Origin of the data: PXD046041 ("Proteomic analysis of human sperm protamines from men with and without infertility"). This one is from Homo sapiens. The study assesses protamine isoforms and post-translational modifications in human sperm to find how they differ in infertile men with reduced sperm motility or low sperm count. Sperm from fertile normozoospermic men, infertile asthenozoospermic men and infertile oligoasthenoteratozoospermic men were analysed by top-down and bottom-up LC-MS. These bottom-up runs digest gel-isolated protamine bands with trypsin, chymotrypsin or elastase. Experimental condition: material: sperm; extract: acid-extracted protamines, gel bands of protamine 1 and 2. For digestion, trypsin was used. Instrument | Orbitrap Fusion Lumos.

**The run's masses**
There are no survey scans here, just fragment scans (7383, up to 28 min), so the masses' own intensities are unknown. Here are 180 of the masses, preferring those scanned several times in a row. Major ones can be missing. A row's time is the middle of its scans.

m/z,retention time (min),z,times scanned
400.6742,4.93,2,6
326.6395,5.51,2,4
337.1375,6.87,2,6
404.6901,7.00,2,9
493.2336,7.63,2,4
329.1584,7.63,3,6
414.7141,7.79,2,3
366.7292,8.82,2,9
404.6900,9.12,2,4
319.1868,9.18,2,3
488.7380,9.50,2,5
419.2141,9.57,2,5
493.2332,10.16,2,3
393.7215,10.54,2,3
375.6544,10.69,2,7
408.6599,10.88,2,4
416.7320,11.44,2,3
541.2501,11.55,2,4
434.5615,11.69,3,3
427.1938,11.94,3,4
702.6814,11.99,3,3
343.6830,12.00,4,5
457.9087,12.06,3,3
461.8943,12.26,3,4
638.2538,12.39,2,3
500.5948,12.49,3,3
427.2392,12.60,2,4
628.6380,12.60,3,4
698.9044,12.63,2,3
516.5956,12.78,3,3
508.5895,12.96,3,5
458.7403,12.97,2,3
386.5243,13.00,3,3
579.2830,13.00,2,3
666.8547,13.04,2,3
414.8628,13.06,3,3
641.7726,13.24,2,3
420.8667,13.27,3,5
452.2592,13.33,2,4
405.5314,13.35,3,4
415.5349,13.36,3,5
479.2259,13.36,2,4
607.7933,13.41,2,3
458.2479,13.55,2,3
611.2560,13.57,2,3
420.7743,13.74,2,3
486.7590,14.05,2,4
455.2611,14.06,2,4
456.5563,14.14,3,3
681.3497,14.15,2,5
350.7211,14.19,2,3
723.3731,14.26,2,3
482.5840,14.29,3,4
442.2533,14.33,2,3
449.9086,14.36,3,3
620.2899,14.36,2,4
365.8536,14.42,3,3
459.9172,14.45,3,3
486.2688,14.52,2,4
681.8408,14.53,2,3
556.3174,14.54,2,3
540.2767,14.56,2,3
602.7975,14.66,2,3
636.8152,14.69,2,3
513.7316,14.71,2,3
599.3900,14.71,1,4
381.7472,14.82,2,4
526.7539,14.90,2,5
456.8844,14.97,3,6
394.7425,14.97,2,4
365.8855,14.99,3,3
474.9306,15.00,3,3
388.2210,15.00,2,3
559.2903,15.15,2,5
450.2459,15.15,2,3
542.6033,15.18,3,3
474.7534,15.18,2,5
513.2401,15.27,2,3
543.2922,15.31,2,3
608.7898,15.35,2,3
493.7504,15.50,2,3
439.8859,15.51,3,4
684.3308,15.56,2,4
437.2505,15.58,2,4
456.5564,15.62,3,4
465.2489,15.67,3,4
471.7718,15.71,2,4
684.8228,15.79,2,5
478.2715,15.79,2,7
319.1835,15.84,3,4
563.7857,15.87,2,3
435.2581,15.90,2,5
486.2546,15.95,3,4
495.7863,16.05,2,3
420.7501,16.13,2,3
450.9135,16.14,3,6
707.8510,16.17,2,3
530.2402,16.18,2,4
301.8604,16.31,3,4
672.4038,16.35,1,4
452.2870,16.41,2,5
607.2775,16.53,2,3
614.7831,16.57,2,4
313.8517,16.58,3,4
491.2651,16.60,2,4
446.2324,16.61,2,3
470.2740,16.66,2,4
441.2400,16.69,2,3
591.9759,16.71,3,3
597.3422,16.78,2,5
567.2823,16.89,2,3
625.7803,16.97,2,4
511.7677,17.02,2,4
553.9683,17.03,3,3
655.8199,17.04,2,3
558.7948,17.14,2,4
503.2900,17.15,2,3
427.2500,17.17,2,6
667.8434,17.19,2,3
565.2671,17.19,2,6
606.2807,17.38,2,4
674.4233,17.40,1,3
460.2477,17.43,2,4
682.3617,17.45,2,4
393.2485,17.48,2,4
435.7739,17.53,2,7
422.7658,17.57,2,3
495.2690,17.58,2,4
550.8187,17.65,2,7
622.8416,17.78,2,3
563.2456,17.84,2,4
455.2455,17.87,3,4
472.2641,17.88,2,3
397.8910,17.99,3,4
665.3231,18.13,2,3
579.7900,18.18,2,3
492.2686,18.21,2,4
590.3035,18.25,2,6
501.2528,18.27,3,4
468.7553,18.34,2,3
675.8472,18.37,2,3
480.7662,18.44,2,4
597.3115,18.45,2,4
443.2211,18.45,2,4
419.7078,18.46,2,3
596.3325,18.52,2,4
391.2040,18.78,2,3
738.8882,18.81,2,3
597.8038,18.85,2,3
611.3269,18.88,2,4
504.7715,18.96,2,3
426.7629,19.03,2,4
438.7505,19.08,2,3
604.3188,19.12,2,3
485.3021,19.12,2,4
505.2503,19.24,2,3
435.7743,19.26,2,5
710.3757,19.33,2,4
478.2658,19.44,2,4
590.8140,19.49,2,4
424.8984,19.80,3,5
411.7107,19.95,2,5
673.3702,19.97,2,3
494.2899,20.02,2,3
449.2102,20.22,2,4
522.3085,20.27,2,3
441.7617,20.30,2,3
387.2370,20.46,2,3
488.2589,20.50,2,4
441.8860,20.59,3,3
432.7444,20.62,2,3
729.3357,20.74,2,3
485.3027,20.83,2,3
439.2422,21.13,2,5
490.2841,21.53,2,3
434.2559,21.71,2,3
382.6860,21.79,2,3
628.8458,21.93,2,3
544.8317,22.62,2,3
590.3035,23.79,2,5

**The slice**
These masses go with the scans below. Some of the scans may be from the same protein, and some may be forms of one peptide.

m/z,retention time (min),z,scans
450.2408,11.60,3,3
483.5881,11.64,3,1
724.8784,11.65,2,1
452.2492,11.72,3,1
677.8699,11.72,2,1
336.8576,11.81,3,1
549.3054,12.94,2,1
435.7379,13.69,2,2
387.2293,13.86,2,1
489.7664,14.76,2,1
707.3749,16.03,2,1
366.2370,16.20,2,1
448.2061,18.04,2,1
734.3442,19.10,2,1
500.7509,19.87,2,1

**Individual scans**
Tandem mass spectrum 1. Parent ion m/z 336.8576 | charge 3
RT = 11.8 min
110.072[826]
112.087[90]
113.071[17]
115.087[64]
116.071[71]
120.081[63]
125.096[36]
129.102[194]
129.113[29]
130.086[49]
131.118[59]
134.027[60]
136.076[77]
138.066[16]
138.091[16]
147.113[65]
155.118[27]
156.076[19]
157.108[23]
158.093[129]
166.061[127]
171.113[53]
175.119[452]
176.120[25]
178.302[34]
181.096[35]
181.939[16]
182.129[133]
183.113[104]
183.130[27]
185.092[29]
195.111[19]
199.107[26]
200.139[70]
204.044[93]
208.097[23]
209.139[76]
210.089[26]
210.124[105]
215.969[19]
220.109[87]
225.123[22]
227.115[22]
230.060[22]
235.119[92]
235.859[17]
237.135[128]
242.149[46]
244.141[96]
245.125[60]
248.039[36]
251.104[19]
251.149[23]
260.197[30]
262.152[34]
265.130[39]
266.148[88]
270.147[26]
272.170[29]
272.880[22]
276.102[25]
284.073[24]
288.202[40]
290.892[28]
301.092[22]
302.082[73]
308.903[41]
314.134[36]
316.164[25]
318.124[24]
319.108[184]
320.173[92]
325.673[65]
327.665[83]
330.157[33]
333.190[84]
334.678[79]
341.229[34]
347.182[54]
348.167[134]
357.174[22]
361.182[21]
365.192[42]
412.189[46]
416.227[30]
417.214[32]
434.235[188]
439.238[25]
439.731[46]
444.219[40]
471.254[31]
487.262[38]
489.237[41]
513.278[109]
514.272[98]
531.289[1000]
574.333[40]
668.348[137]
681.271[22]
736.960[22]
Peak annotations: 110.07 -> imm(H); 112.09 -> imm(R-NH3); 129.11 -> imm(R); 157.11 -> y1-H2O+; 158.09 -> y1-NH3+; 171.11 -> internal PT-CO; 175.12 -> y1+; 181.10 -> internal PT-H2O; 199.11 -> internal PT; 209.14 -> internal VH-CO; 225.12 -> b2-NH3+; 235.12 -> internal HP; 237.14 -> internal VH; 242.15 -> b2+; 244.14 -> y2-H2O+; 245.13 -> y2-NH3+; 262.15 -> y2+; 266.15 -> y5++; 270.15 -> internal PTA; 316.16 -> y3-NH3+; 325.67 -> y6-H2O++; 333.19 -> y3+; 334.68 -> y6++; 357.17 -> internal PTAS; 365.19 -> internal QVH; 416.23 -> y4-H2O+; 417.21 -> y4-NH3+; 434.24 -> y4+; 439.24 -> y8-H2O++; 439.73 -> y8-NH3++; 513.28 -> y5-H2O+; 531.29 -> y5+; 668.35 -> y6+
Best match: IQVHPTASR [almost certain, 99%]
From: IQ domain-containing protein N (IQCN, Q9H0B3)

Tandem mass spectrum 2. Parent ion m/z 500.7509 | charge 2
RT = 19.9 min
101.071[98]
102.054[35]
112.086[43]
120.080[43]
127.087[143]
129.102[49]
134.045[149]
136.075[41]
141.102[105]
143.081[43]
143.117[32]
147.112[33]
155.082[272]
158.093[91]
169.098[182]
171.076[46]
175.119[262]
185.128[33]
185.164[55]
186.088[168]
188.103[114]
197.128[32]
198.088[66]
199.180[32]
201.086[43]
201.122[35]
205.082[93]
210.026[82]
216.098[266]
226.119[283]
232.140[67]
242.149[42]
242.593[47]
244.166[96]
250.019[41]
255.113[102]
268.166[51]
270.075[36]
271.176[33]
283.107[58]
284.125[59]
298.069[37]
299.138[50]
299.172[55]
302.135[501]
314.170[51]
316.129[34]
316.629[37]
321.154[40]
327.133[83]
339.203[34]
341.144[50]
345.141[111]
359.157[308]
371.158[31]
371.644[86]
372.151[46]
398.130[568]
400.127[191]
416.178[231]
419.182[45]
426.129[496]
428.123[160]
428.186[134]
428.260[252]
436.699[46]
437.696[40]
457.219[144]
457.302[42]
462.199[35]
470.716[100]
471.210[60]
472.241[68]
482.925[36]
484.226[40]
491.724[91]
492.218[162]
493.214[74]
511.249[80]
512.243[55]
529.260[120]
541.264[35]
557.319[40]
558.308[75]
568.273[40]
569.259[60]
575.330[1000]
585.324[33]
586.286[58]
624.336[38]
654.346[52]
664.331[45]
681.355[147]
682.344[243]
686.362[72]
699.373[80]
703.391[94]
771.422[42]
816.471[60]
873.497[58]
Peak annotations: 102.05 -> imm(E); 134.05 -> y1+; 188.10 -> a2+; 198.09 -> b2-H2O+; 205.08 -> y2+; 216.10 -> b2+; 226.12 -> internal GPA; 268.17 -> internal LGP; 284.13 -> y3-H2O+; 302.14 -> y3+; 314.17 -> internal EAL; 327.13 -> b3-H2O+; 339.20 -> internal LGPA; 341.14 -> y4-H2O+; 345.14 -> b3+; 359.16 -> y4+; 416.18 -> b4+; 472.24 -> y5+; 511.25 -> b5-H2O+; 529.26 -> b5+; 585.32 -> y6+; 624.34 -> b6-H2O+; 681.36 -> b7-H2O+; 682.34 -> b7-NH3+; 699.37 -> b7+
Best match: NTEALLGPAD [almost certain, 99%]
From: IQ domain-containing protein N (IQCN, Q9H0B3)

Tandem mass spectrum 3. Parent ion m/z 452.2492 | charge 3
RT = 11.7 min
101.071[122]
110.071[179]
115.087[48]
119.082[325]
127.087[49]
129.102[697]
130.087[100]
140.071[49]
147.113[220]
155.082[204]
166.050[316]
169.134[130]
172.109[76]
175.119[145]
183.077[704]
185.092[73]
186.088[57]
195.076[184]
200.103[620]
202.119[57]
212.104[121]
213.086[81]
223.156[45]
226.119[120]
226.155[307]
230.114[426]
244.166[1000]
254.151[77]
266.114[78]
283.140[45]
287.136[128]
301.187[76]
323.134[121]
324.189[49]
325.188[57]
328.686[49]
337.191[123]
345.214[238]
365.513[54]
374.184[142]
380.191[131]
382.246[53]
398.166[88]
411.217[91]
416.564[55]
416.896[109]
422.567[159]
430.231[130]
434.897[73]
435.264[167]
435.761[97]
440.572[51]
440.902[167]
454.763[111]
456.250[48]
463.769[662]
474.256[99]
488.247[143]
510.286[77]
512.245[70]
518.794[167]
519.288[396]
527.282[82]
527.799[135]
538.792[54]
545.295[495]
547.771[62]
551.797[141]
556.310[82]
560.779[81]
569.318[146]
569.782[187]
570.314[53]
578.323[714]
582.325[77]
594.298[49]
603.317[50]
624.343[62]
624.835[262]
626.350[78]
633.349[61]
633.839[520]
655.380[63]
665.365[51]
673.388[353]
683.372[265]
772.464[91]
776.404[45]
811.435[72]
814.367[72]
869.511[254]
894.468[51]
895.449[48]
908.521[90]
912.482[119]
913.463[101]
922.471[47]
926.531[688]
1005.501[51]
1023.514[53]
Peak annotations: 101.07 -> imm(Q); 127.09 -> internal GP-CO; 129.10 -> y1-H2O+; 130.09 -> y1-NH3+; 147.11 -> y1+; 155.08 -> internal GP; 172.11 -> a2+; 183.08 -> b2-NH3+; 186.09 -> internal QG; 200.10 -> b2+; 202.12 -> internal QT-CO; 212.10 -> internal QT-H2O; 226.16 -> y2-H2O+; 230.11 -> internal QT; 244.17 -> y2+; 254.15 -> internal GPV; 283.14 -> b3-H2O+; 287.14 -> internal TQG; 328.69 -> y6-NH3++; 345.21 -> y3+; 382.25 -> internal GPVK; 430.23 -> internal KAET; 454.76 -> y9-H2O++; 456.25 -> y4-H2O+; 463.77 -> y9++; 474.26 -> y4+; 518.79 -> y10-H2O++; 519.29 -> y10-NH3++; 527.28 -> y5-H2O+; 527.80 -> y10++; 545.30 -> y5+; 569.32 -> y11-H2O++; 578.32 -> y11++; 626.35 -> internal PVKAET; 633.35 -> y12-H2O++; 633.84 -> y12-NH3++; 655.38 -> y6-H2O+; 673.39 -> y6+; 772.46 -> y7+; 869.51 -> y8+; 908.52 -> y9-H2O+; 926.53 -> y9+
Best match: AQTQGPVKAETPK [almost certain, 99%]
From: IQ domain-containing protein N (IQCN, Q9H0B3)

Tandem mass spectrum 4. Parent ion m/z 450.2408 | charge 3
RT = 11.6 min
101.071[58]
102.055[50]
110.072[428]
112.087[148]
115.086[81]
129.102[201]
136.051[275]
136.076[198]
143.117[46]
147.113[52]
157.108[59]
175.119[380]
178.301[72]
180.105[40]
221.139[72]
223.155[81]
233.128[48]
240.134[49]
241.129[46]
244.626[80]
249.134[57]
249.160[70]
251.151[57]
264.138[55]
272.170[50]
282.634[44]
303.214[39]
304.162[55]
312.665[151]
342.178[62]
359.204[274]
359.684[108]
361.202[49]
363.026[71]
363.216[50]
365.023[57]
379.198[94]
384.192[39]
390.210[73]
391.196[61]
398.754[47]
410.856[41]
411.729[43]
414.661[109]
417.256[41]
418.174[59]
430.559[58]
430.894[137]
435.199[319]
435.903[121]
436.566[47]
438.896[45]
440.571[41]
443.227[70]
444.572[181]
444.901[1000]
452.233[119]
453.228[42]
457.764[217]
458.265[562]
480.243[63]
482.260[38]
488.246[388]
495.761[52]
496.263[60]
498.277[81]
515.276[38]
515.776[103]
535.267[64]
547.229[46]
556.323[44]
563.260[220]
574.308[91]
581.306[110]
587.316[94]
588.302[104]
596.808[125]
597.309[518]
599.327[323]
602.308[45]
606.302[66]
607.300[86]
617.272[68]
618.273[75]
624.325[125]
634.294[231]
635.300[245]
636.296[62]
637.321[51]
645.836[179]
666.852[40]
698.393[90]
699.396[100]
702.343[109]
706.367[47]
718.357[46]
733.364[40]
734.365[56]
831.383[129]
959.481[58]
Peak annotations: 101.07 -> imm(Q); 112.09 -> imm(R-NH3); 136.08 -> imm(Y); 157.11 -> y1-H2O+; 175.12 -> y1+; 180.11 -> y3++; 342.18 -> y3-NH3+; 359.20 -> y3+; 418.17 -> b3-NH3+; 435.20 -> b3+; 444.57 -> p-NH3+++; 457.76 -> y8++; 495.76 -> b8++; 496.26 -> b8++ isotope; 498.28 -> y4-NH3+; 515.28 -> y9++; 535.27 -> a4+; 563.26 -> b4+; 588.30 -> y10-NH3++; 596.81 -> y10++; 599.33 -> y5-NH3+; 606.30 -> a5+; 617.27 -> b5-NH3+; 634.29 -> b5+; 698.39 -> y6-NH3+; 733.36 -> b6+
Best match: RYDQAVTRPSR [almost certain, 99%]
From: IQ domain-containing protein N (IQCN, Q9H0B3)

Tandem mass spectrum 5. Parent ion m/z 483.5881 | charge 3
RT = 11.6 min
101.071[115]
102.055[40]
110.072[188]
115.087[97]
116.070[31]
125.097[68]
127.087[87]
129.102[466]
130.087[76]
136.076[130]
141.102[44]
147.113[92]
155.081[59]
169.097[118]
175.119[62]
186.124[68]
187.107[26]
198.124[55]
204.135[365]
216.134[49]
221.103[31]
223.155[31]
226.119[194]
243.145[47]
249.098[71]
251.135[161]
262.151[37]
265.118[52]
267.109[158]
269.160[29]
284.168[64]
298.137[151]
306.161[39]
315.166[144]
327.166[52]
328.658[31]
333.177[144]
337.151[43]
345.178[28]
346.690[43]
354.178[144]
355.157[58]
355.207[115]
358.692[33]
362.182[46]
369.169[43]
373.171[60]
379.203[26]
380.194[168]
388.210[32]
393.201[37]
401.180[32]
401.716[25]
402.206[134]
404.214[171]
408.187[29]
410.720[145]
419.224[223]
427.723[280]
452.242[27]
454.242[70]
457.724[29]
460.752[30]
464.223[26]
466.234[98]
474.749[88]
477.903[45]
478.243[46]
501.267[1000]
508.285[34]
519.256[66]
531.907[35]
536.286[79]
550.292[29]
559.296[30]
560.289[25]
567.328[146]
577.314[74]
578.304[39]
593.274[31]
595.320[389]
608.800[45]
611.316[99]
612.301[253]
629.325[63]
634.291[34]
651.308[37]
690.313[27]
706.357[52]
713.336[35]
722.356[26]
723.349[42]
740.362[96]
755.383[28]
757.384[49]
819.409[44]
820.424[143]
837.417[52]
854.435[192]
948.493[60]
Peak annotations: 101.07 -> imm(Q); 102.06 -> imm(E); 110.07 -> imm(H); 129.10 -> y1-H2O+; 130.09 -> y1-NH3+; 141.10 -> internal PA-CO; 147.11 -> y1+; 169.10 -> internal PA; 186.12 -> y2-H2O+; 187.11 -> y2-NH3+; 198.12 -> b2-H2O+; 204.14 -> y2+; 216.13 -> b2+; 226.12 -> internal PQ; 249.10 -> internal EH-H2O; 251.14 -> y5++; 267.11 -> internal EH; 306.16 -> y6-H2O++; 315.17 -> y6++; 327.17 -> b3-H2O+; 333.18 -> y3+; 345.18 -> b3+; 346.69 -> b6++; 354.18 -> internal PQQ; 362.18 -> internal EHL-H2O; 380.19 -> internal EHL; 401.72 -> b7-H2O++; 402.21 -> b7-NH3++; 404.21 -> y4+; 410.72 -> b7++; 427.72 -> y8++; 464.22 -> b4-H2O+; 466.23 -> b8-NH3++; 474.75 -> b8++; 501.27 -> y5+; 508.29 -> internal KEHL; 567.33 -> a5+; 577.31 -> b5-H2O+; 595.32 -> b5+; 608.80 -> y11-NH3++; 611.32 -> y6-H2O+; 612.30 -> y6-NH3+; 629.33 -> y6+; 651.31 -> internal PQQPAE; 740.36 -> y7-NH3+; 757.38 -> y7+; 820.42 -> b7+; 837.42 -> y8-NH3+; 854.44 -> y8+; 948.49 -> b8+
Best match: SKEHLPQQPAEGK [almost certain, 99%]
From: IQ domain-containing protein N (IQCN, Q9H0B3)

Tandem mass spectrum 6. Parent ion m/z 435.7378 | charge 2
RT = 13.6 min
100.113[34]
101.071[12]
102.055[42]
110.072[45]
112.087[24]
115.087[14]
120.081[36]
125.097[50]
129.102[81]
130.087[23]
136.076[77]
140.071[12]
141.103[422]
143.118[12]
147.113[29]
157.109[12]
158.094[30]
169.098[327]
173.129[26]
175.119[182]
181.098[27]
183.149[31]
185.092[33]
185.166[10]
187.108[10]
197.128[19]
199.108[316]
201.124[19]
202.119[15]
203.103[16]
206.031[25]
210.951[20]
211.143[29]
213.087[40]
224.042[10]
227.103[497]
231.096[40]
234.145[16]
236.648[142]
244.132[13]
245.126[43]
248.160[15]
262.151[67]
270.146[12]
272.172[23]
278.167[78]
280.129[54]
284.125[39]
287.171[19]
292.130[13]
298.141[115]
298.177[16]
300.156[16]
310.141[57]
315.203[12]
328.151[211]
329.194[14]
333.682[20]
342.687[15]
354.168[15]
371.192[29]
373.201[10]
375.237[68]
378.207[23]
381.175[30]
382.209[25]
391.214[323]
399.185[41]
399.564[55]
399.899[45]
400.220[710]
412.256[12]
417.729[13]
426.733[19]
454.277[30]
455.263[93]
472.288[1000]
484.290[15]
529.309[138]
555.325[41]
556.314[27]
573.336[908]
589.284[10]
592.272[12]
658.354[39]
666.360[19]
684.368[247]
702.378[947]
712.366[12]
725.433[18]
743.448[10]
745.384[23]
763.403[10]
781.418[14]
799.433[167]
Peak annotations: 102.06 -> imm(E); 112.09 -> imm(R-NH3); 141.10 -> a2+; 157.11 -> y1-H2O+; 158.09 -> y1-NH3+; 169.10 -> b2+; 173.13 -> internal LS-CO; 175.12 -> y1+; 181.10 -> internal TP-H2O; 183.15 -> internal PL-CO; 199.11 -> internal TP; 201.12 -> internal LS; 203.10 -> internal ET-CO; 211.14 -> internal PL; 213.09 -> internal ET-H2O; 227.10 -> internal PE; 231.10 -> internal ET; 236.65 -> y4++; 245.13 -> y2-NH3+; 262.15 -> y2+; 270.15 -> a3+; 278.17 -> y5-H2O++; 280.13 -> b3-H2O+; 287.17 -> y5++; 298.14 -> b3+; 298.18 -> internal PLS; 310.14 -> internal PET-H2O; 328.15 -> internal PET; 342.69 -> y6-H2O++; 371.19 -> a4+; 375.24 -> y3+; 381.18 -> b4-H2O+; 391.21 -> y7-H2O++; 399.19 -> b4+; 400.22 -> y7++; 426.73 -> p-H2O++; 454.28 -> y4-H2O+; 455.26 -> y4-NH3+; 472.29 -> y4+; 555.33 -> y5-H2O+; 556.31 -> y5-NH3+; 573.34 -> y5+; 684.37 -> y6-H2O+; 702.38 -> y6+; 781.42 -> y7-H2O+; 799.43 -> y7+
Best match: APETPLSR [almost certain, 99%]
From: IQ domain-containing protein N (IQCN, Q9H0B3)

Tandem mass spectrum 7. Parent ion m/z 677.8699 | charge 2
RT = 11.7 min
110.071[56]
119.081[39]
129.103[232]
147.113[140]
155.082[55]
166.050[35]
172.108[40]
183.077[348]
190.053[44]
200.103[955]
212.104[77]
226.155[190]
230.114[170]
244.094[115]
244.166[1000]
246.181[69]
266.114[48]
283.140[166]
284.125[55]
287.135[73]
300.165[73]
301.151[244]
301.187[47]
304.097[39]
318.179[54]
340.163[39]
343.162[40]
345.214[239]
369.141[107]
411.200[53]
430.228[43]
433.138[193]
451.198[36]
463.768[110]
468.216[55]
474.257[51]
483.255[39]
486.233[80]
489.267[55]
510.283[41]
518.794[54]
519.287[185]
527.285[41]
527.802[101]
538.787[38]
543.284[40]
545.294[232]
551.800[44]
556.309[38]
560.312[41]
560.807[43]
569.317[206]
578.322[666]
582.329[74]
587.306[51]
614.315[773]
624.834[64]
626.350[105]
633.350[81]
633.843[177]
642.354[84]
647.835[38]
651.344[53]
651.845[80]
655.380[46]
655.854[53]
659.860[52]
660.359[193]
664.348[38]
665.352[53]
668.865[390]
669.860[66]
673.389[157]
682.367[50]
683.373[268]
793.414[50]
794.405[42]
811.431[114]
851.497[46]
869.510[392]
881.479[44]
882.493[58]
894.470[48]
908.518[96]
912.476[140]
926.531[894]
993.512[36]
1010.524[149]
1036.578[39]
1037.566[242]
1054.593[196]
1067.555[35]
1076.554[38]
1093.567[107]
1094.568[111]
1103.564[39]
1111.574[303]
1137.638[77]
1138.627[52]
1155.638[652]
Same neutral mass as scan 3, at another charge and at about the same time. Recurring here: scan 3's y4+, y5+, y6+, y8+, y9+, y9++, y10++ and y11++.
Peak annotations: 129.10 -> y1-H2O+; 147.11 -> y1+; 155.08 -> internal GP; 172.11 -> a2+; 183.08 -> b2-NH3+; 200.10 -> b2+; 212.10 -> internal QT-H2O; 226.16 -> y2-H2O+; 230.11 -> internal QT; 244.17 -> y2+; 283.14 -> b3-H2O+; 284.13 -> b3-NH3+; 287.14 -> internal TQG; 301.15 -> b3+; 345.21 -> y3+; 411.20 -> b4-H2O+; 430.23 -> internal KAET; 463.77 -> y9++; 468.22 -> b5-H2O+; 474.26 -> y4+; 486.23 -> b5+; 518.79 -> y10-H2O++; 519.29 -> y10-NH3++; 527.29 -> y5-H2O+; 527.80 -> y10++; 545.29 -> y5+; 569.32 -> y11-H2O++; 578.32 -> y11++; 626.35 -> internal PVKAET; 633.35 -> y12-H2O++; 633.84 -> y12-NH3++; 642.35 -> y12++; 655.38 -> y6-H2O+; 664.35 -> b7-H2O+; 668.87 -> p-H2O++; 673.39 -> y6+; 793.41 -> b8-NH3+; 851.50 -> y8-H2O+; 869.51 -> y8+; 881.48 -> b9+; 908.52 -> y9-H2O+; 926.53 -> y9+; 1010.52 -> b10+; 1036.58 -> y10-H2O+; 1037.57 -> y10-NH3+; 1054.59 -> y10+; 1093.57 -> b11-H2O+; 1094.57 -> b11-H2O+ isotope; 1111.57 -> b11+; 1137.64 -> y11-H2O+; 1155.64 -> y11+
Best match: AQTQGPVKAETPK [almost certain, 99%]
From: IQ domain-containing protein N (IQCN, Q9H0B3)

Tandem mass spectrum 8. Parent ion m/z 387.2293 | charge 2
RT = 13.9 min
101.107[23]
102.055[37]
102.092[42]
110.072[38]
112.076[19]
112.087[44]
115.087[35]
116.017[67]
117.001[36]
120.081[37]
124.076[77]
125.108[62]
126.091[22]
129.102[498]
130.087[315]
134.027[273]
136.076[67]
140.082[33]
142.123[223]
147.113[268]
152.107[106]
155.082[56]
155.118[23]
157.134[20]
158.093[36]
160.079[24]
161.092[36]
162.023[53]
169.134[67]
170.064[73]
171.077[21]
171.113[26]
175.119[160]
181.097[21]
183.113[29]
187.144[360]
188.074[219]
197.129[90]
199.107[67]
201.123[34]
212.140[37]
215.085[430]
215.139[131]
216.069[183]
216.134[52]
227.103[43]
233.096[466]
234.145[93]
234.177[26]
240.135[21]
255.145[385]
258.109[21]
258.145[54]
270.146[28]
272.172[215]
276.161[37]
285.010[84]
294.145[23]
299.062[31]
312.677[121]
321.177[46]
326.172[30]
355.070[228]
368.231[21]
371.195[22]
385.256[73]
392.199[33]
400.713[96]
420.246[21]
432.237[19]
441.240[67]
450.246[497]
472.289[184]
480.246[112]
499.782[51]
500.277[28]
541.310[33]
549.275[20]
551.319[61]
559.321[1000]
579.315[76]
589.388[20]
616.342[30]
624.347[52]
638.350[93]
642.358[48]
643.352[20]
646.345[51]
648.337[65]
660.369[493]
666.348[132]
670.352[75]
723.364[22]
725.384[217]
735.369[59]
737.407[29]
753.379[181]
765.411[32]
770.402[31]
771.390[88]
Peak annotations: 112.09 -> imm(R-NH3); 158.09 -> y1-NH3+; 175.12 -> y1+; 187.14 -> a2+; 197.13 -> b2-H2O+; 215.14 -> b2+; 255.15 -> y2-NH3+; 272.17 -> y2+; 368.23 -> y3-NH3+; 371.20 -> b4-H2O+; 385.26 -> y3+; 472.29 -> y4+; 541.31 -> y5-H2O+; 559.32 -> y5+; 642.36 -> y6-H2O+; 660.37 -> y6+
Best match: LTSSLPR [almost certain, 99%]
From: Protein MENT (MENT, Q9BUN1)

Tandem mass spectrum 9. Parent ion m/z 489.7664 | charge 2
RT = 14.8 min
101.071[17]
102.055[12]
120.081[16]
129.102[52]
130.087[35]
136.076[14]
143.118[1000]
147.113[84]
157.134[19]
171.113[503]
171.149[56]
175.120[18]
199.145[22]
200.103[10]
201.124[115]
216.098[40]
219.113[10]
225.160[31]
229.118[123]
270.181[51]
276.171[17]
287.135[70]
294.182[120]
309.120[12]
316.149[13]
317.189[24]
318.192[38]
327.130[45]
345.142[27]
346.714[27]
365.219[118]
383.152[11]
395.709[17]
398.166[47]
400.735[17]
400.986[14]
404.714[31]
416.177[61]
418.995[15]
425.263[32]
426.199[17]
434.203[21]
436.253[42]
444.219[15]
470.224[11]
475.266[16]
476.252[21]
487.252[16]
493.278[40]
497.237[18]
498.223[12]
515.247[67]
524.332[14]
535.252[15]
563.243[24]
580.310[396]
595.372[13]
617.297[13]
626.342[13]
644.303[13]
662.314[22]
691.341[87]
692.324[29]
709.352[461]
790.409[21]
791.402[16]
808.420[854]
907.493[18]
Peak annotations: 101.07 -> imm(Q); 102.06 -> imm(E); 120.08 -> imm(F); 129.10 -> y1-H2O+; 130.09 -> y1-NH3+; 143.12 -> a2+; 147.11 -> y1+; 171.11 -> b2+; 171.15 -> internal VV-CO; 199.15 -> internal VV; 200.10 -> internal QA; 201.12 -> internal VE-CO; 216.10 -> internal SQ; 219.11 -> internal AF; 229.12 -> internal VE; 270.18 -> b3+; 276.17 -> y2-H2O+; 287.14 -> internal SQA; 294.18 -> y2+; 316.15 -> internal VES; 327.13 -> internal ESQ-H2O; 345.14 -> internal ESQ; 365.22 -> y3+; 395.71 -> y7-H2O++; 404.71 -> y7++; 416.18 -> internal ESQA; 434.20 -> internal SQAF; 475.27 -> y4-H2O+; 476.25 -> y4-NH3+; 493.28 -> y4+; 580.31 -> y5+; 691.34 -> y6-H2O+; 692.32 -> y6-NH3+; 709.35 -> y6+; 790.41 -> y7-H2O+; 791.40 -> y7-NH3+; 808.42 -> y7+; 907.49 -> y8+
Best match: AVVESQAFK [almost certain, 99%]
From: IQ domain-containing protein N (IQCN, Q9H0B3)

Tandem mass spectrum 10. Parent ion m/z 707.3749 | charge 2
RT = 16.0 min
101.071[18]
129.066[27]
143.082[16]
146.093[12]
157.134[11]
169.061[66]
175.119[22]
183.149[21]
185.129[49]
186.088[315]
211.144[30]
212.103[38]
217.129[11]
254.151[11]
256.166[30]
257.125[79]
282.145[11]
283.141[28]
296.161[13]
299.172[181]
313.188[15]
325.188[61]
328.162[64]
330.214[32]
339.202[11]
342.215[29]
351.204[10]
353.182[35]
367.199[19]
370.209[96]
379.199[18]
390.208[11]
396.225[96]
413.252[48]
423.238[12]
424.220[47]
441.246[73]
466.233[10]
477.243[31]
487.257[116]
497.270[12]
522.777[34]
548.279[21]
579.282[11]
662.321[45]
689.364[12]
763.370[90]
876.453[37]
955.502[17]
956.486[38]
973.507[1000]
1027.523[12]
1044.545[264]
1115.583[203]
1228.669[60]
Peak annotations: 101.07 -> imm(Q); 143.08 -> internal AA; 157.13 -> internal LA-CO; 169.06 -> b2-NH3+; 175.12 -> y1+; 183.15 -> internal PL-CO; 185.13 -> internal LA; 186.09 -> b2+; 211.14 -> internal PL; 256.17 -> internal LAA; 282.15 -> b3-NH3+; 299.17 -> b3+; 313.19 -> internal QLA; 342.22 -> a4+; 353.18 -> b4-NH3+; 370.21 -> b4+; 390.21 -> y3+; 413.25 -> a5+; 423.24 -> b5-H2O+; 424.22 -> b5-NH3+; 441.25 -> b5+; 477.24 -> y4+; 487.26 -> y9++; 497.27 -> internal PLTNA; 522.78 -> y10++; 548.28 -> y5+; 662.32 -> y6+; 763.37 -> y7+; 876.45 -> y8+; 955.50 -> y9-H2O+; 956.49 -> y9-NH3+; 973.51 -> y9+; 1027.52 -> y10-NH3+; 1044.55 -> y10+; 1115.58 -> y11+; 1228.67 -> y12+
Best match: GQLAAPLTNASSQR [almost certain, 99%]
From: IQ domain-containing protein N (IQCN, Q9H0B3)

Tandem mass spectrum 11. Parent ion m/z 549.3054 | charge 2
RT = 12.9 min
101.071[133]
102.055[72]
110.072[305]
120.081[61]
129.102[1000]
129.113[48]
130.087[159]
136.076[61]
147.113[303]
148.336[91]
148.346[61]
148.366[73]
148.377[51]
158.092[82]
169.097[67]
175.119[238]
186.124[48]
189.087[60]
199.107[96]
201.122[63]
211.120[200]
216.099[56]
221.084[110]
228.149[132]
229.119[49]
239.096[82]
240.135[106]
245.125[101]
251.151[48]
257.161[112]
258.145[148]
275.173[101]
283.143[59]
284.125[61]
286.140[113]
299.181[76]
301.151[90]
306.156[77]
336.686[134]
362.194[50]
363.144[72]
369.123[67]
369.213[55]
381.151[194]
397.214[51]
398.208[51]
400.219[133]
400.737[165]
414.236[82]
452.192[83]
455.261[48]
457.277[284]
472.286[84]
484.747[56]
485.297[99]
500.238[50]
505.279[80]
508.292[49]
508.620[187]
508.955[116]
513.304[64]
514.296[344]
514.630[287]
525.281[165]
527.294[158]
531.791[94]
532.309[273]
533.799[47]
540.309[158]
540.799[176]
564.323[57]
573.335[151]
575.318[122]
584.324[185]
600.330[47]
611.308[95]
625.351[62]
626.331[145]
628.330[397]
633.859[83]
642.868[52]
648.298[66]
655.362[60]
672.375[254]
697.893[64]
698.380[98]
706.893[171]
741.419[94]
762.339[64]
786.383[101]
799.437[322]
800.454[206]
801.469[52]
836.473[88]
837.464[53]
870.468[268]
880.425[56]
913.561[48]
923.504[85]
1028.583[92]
Against scan 6, the neutral mass is about 227.14 Da heavier. Recurring here: scan 6's y1+, y4+, y5+, y7+ and y7++. Shifted by that mass: scan 6's b3+ to 525.28 (b5+ here), b4+ to 626.33 (b6+ here).
Peak annotations: 102.06 -> imm(E); 129.11 -> imm(R); 158.09 -> y1-NH3+; 175.12 -> y1+; 211.12 -> b2-NH3+; 228.15 -> b2+; 245.13 -> y2-NH3+; 299.18 -> b3+; 362.19 -> b7++; 400.22 -> y7++; 455.26 -> y4-NH3+; 472.29 -> y4+; 505.28 -> y9-NH3++; 525.28 -> b5+; 540.31 -> p-H2O++; 540.80 -> p-NH3++; 573.34 -> y5+; 626.33 -> b6+; 799.44 -> y7+; 836.47 -> b8+; 870.47 -> y8+; 923.50 -> b9+
Best match: ARAPETPLSR [almost certain, 99%]
From: IQ domain-containing protein N (IQCN, Q9H0B3)

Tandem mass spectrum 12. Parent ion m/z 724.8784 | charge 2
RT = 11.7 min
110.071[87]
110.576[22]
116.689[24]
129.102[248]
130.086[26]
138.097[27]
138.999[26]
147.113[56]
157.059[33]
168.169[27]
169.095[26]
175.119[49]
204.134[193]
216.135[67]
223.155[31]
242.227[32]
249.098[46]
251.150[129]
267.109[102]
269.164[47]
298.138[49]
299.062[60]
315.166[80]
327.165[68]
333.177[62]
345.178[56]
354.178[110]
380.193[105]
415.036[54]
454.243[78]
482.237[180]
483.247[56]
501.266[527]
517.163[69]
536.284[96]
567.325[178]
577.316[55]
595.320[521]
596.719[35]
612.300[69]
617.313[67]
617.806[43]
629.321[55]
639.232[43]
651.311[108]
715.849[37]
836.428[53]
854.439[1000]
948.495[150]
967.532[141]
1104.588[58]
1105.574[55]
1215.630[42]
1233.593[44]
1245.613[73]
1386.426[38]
Same neutral mass as scan 5, at another charge and at about the same time. Recurring here: that scan's b8+, y1+, y2+, y3+, y5+, y6+, y6++ and y8+.
Peak annotations: 110.07 -> imm(H); 129.10 -> y1-H2O+; 130.09 -> y1-NH3+; 147.11 -> y1+; 204.13 -> y2+; 216.14 -> b2+; 223.16 -> internal HL-CO; 249.10 -> internal EH-H2O; 251.15 -> internal HL; 267.11 -> internal EH; 298.14 -> internal PAE; 315.17 -> y6++; 327.17 -> b3-H2O+; 333.18 -> y3+; 345.18 -> b3+; 354.18 -> internal PQQ; 380.19 -> internal EHL; 454.24 -> a4+; 482.24 -> b4+; 501.27 -> y5+; 567.33 -> a5+; 577.32 -> b5-H2O+; 595.32 -> b5+; 612.30 -> y6-NH3+; 617.31 -> y11++; 629.32 -> y6+; 651.31 -> internal PQQPAE; 836.43 -> y8-H2O+; 854.44 -> y8+; 948.50 -> b8+; 967.53 -> y9+; 1104.59 -> y10+; 1245.61 -> b11+
Best match: SKEHLPQQPAEGK [almost certain, 99%]
From: IQ domain-containing protein N (IQCN, Q9H0B3)

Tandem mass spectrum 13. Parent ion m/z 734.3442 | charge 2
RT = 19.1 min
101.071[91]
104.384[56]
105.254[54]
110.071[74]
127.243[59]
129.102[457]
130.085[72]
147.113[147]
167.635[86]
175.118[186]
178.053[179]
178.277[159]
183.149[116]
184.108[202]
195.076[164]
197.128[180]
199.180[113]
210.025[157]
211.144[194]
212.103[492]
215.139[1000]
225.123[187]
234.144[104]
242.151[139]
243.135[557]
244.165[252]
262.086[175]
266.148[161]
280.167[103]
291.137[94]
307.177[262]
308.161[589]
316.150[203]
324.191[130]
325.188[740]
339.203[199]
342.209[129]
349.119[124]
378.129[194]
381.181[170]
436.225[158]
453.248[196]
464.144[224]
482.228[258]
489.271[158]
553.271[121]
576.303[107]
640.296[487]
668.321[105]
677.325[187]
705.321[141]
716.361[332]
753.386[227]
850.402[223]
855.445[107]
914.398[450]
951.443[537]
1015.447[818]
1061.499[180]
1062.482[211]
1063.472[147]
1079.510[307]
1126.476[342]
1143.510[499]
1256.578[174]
Peak annotations: no ion series assigned
Best match: not identified

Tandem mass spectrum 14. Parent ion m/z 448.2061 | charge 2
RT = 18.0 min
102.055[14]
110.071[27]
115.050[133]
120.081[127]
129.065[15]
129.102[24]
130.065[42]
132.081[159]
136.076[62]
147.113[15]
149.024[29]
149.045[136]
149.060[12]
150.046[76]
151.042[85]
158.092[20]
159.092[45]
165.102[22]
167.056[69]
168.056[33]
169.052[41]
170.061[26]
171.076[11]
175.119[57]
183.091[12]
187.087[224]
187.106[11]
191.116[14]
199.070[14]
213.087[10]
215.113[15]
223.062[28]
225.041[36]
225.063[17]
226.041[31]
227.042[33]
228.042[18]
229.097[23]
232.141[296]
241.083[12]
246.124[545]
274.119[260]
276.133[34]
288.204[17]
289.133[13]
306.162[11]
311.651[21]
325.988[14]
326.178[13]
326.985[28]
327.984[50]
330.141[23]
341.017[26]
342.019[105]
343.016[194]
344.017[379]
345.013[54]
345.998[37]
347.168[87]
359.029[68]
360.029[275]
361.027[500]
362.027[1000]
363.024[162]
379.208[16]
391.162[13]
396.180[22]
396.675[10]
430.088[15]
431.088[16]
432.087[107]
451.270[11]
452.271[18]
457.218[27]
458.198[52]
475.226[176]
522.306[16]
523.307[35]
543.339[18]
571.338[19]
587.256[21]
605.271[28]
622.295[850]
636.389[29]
Peak annotations: 120.08 -> imm(F); 158.09 -> y1-NH3+; 159.09 -> imm(W); 175.12 -> y1+; 215.11 -> y2-NH3+; 232.14 -> y2+; 246.12 -> a2+; 274.12 -> b2+; 311.65 -> y5++; 330.14 -> y3-NH3+; 347.17 -> y3+; 391.16 -> internal FQD; 396.18 -> y6-NH3++; 457.22 -> y4-H2O+; 458.20 -> y4-NH3+; 475.23 -> y4+; 605.27 -> y5-NH3+; 622.30 -> y5+
Best match: SWFQDGR [almost certain, 99%]
From: IQ domain-containing protein N (IQCN, Q9H0B3)

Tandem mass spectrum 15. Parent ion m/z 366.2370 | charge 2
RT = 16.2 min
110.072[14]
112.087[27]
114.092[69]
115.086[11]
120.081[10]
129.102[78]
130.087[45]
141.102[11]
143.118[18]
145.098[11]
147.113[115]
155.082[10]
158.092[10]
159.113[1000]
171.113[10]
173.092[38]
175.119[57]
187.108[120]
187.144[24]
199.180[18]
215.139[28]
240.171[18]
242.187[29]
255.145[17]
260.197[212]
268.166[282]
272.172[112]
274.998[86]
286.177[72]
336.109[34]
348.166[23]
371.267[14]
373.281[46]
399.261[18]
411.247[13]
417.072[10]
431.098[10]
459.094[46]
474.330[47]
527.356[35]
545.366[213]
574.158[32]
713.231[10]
Peak annotations: 129.10 -> y1-H2O+; 130.09 -> y1-NH3+; 143.12 -> internal VA-CO; 145.10 -> internal AT-CO; 147.11 -> y1+; 155.08 -> internal AT-H2O; 159.11 -> a2+; 171.11 -> internal VA; 173.09 -> internal AT; 187.11 -> b2+; 187.14 -> internal TI-CO; 215.14 -> internal TI; 242.19 -> y2-H2O+; 260.20 -> y2+; 268.17 -> internal ATI-H2O; 286.18 -> internal ATI; 373.28 -> y3+; 399.26 -> internal ATIL; 474.33 -> y4+; 527.36 -> y5-H2O+; 545.37 -> y5+
Best match: SVATILK [almost certain, 99%]
From: IQ domain-containing protein N (IQCN, Q9H0B3)

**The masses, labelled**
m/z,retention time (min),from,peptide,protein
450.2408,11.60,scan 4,RYDQAVTRPSR,IQCN
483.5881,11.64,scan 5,SKEHLPQQPAEGK,IQCN
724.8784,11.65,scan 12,SKEHLPQQPAEGK,IQCN
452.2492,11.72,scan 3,AQTQGPVKAETPK,IQCN
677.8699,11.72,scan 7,AQTQGPVKAETPK,IQCN
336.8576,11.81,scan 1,IQVHPTASR,IQCN
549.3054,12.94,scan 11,ARAPETPLSR,IQCN
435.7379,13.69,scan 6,APETPLSR,IQCN
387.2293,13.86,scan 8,LTSSLPR,MENT
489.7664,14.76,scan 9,AVVESQAFK,IQCN
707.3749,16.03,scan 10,GQLAAPLTNASSQR,IQCN
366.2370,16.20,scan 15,SVATILK,IQCN
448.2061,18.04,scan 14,SWFQDGR,IQCN
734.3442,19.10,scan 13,unassigned,-
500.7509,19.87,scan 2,NTEALLGPAD,IQCN

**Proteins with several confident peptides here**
- Scans 1, 2, 3, 4, 5, 6, 7, 9, 10, 11, 12, 14 and 15: 11 peptides of IQ domain-containing protein N (IQCN, Q9H0B3). These scans cover residues 61-73, 84-92, 291-324, 403-411, 510-516, 660-673, 1018-1024 and 1158-1167 of its 1180 residues.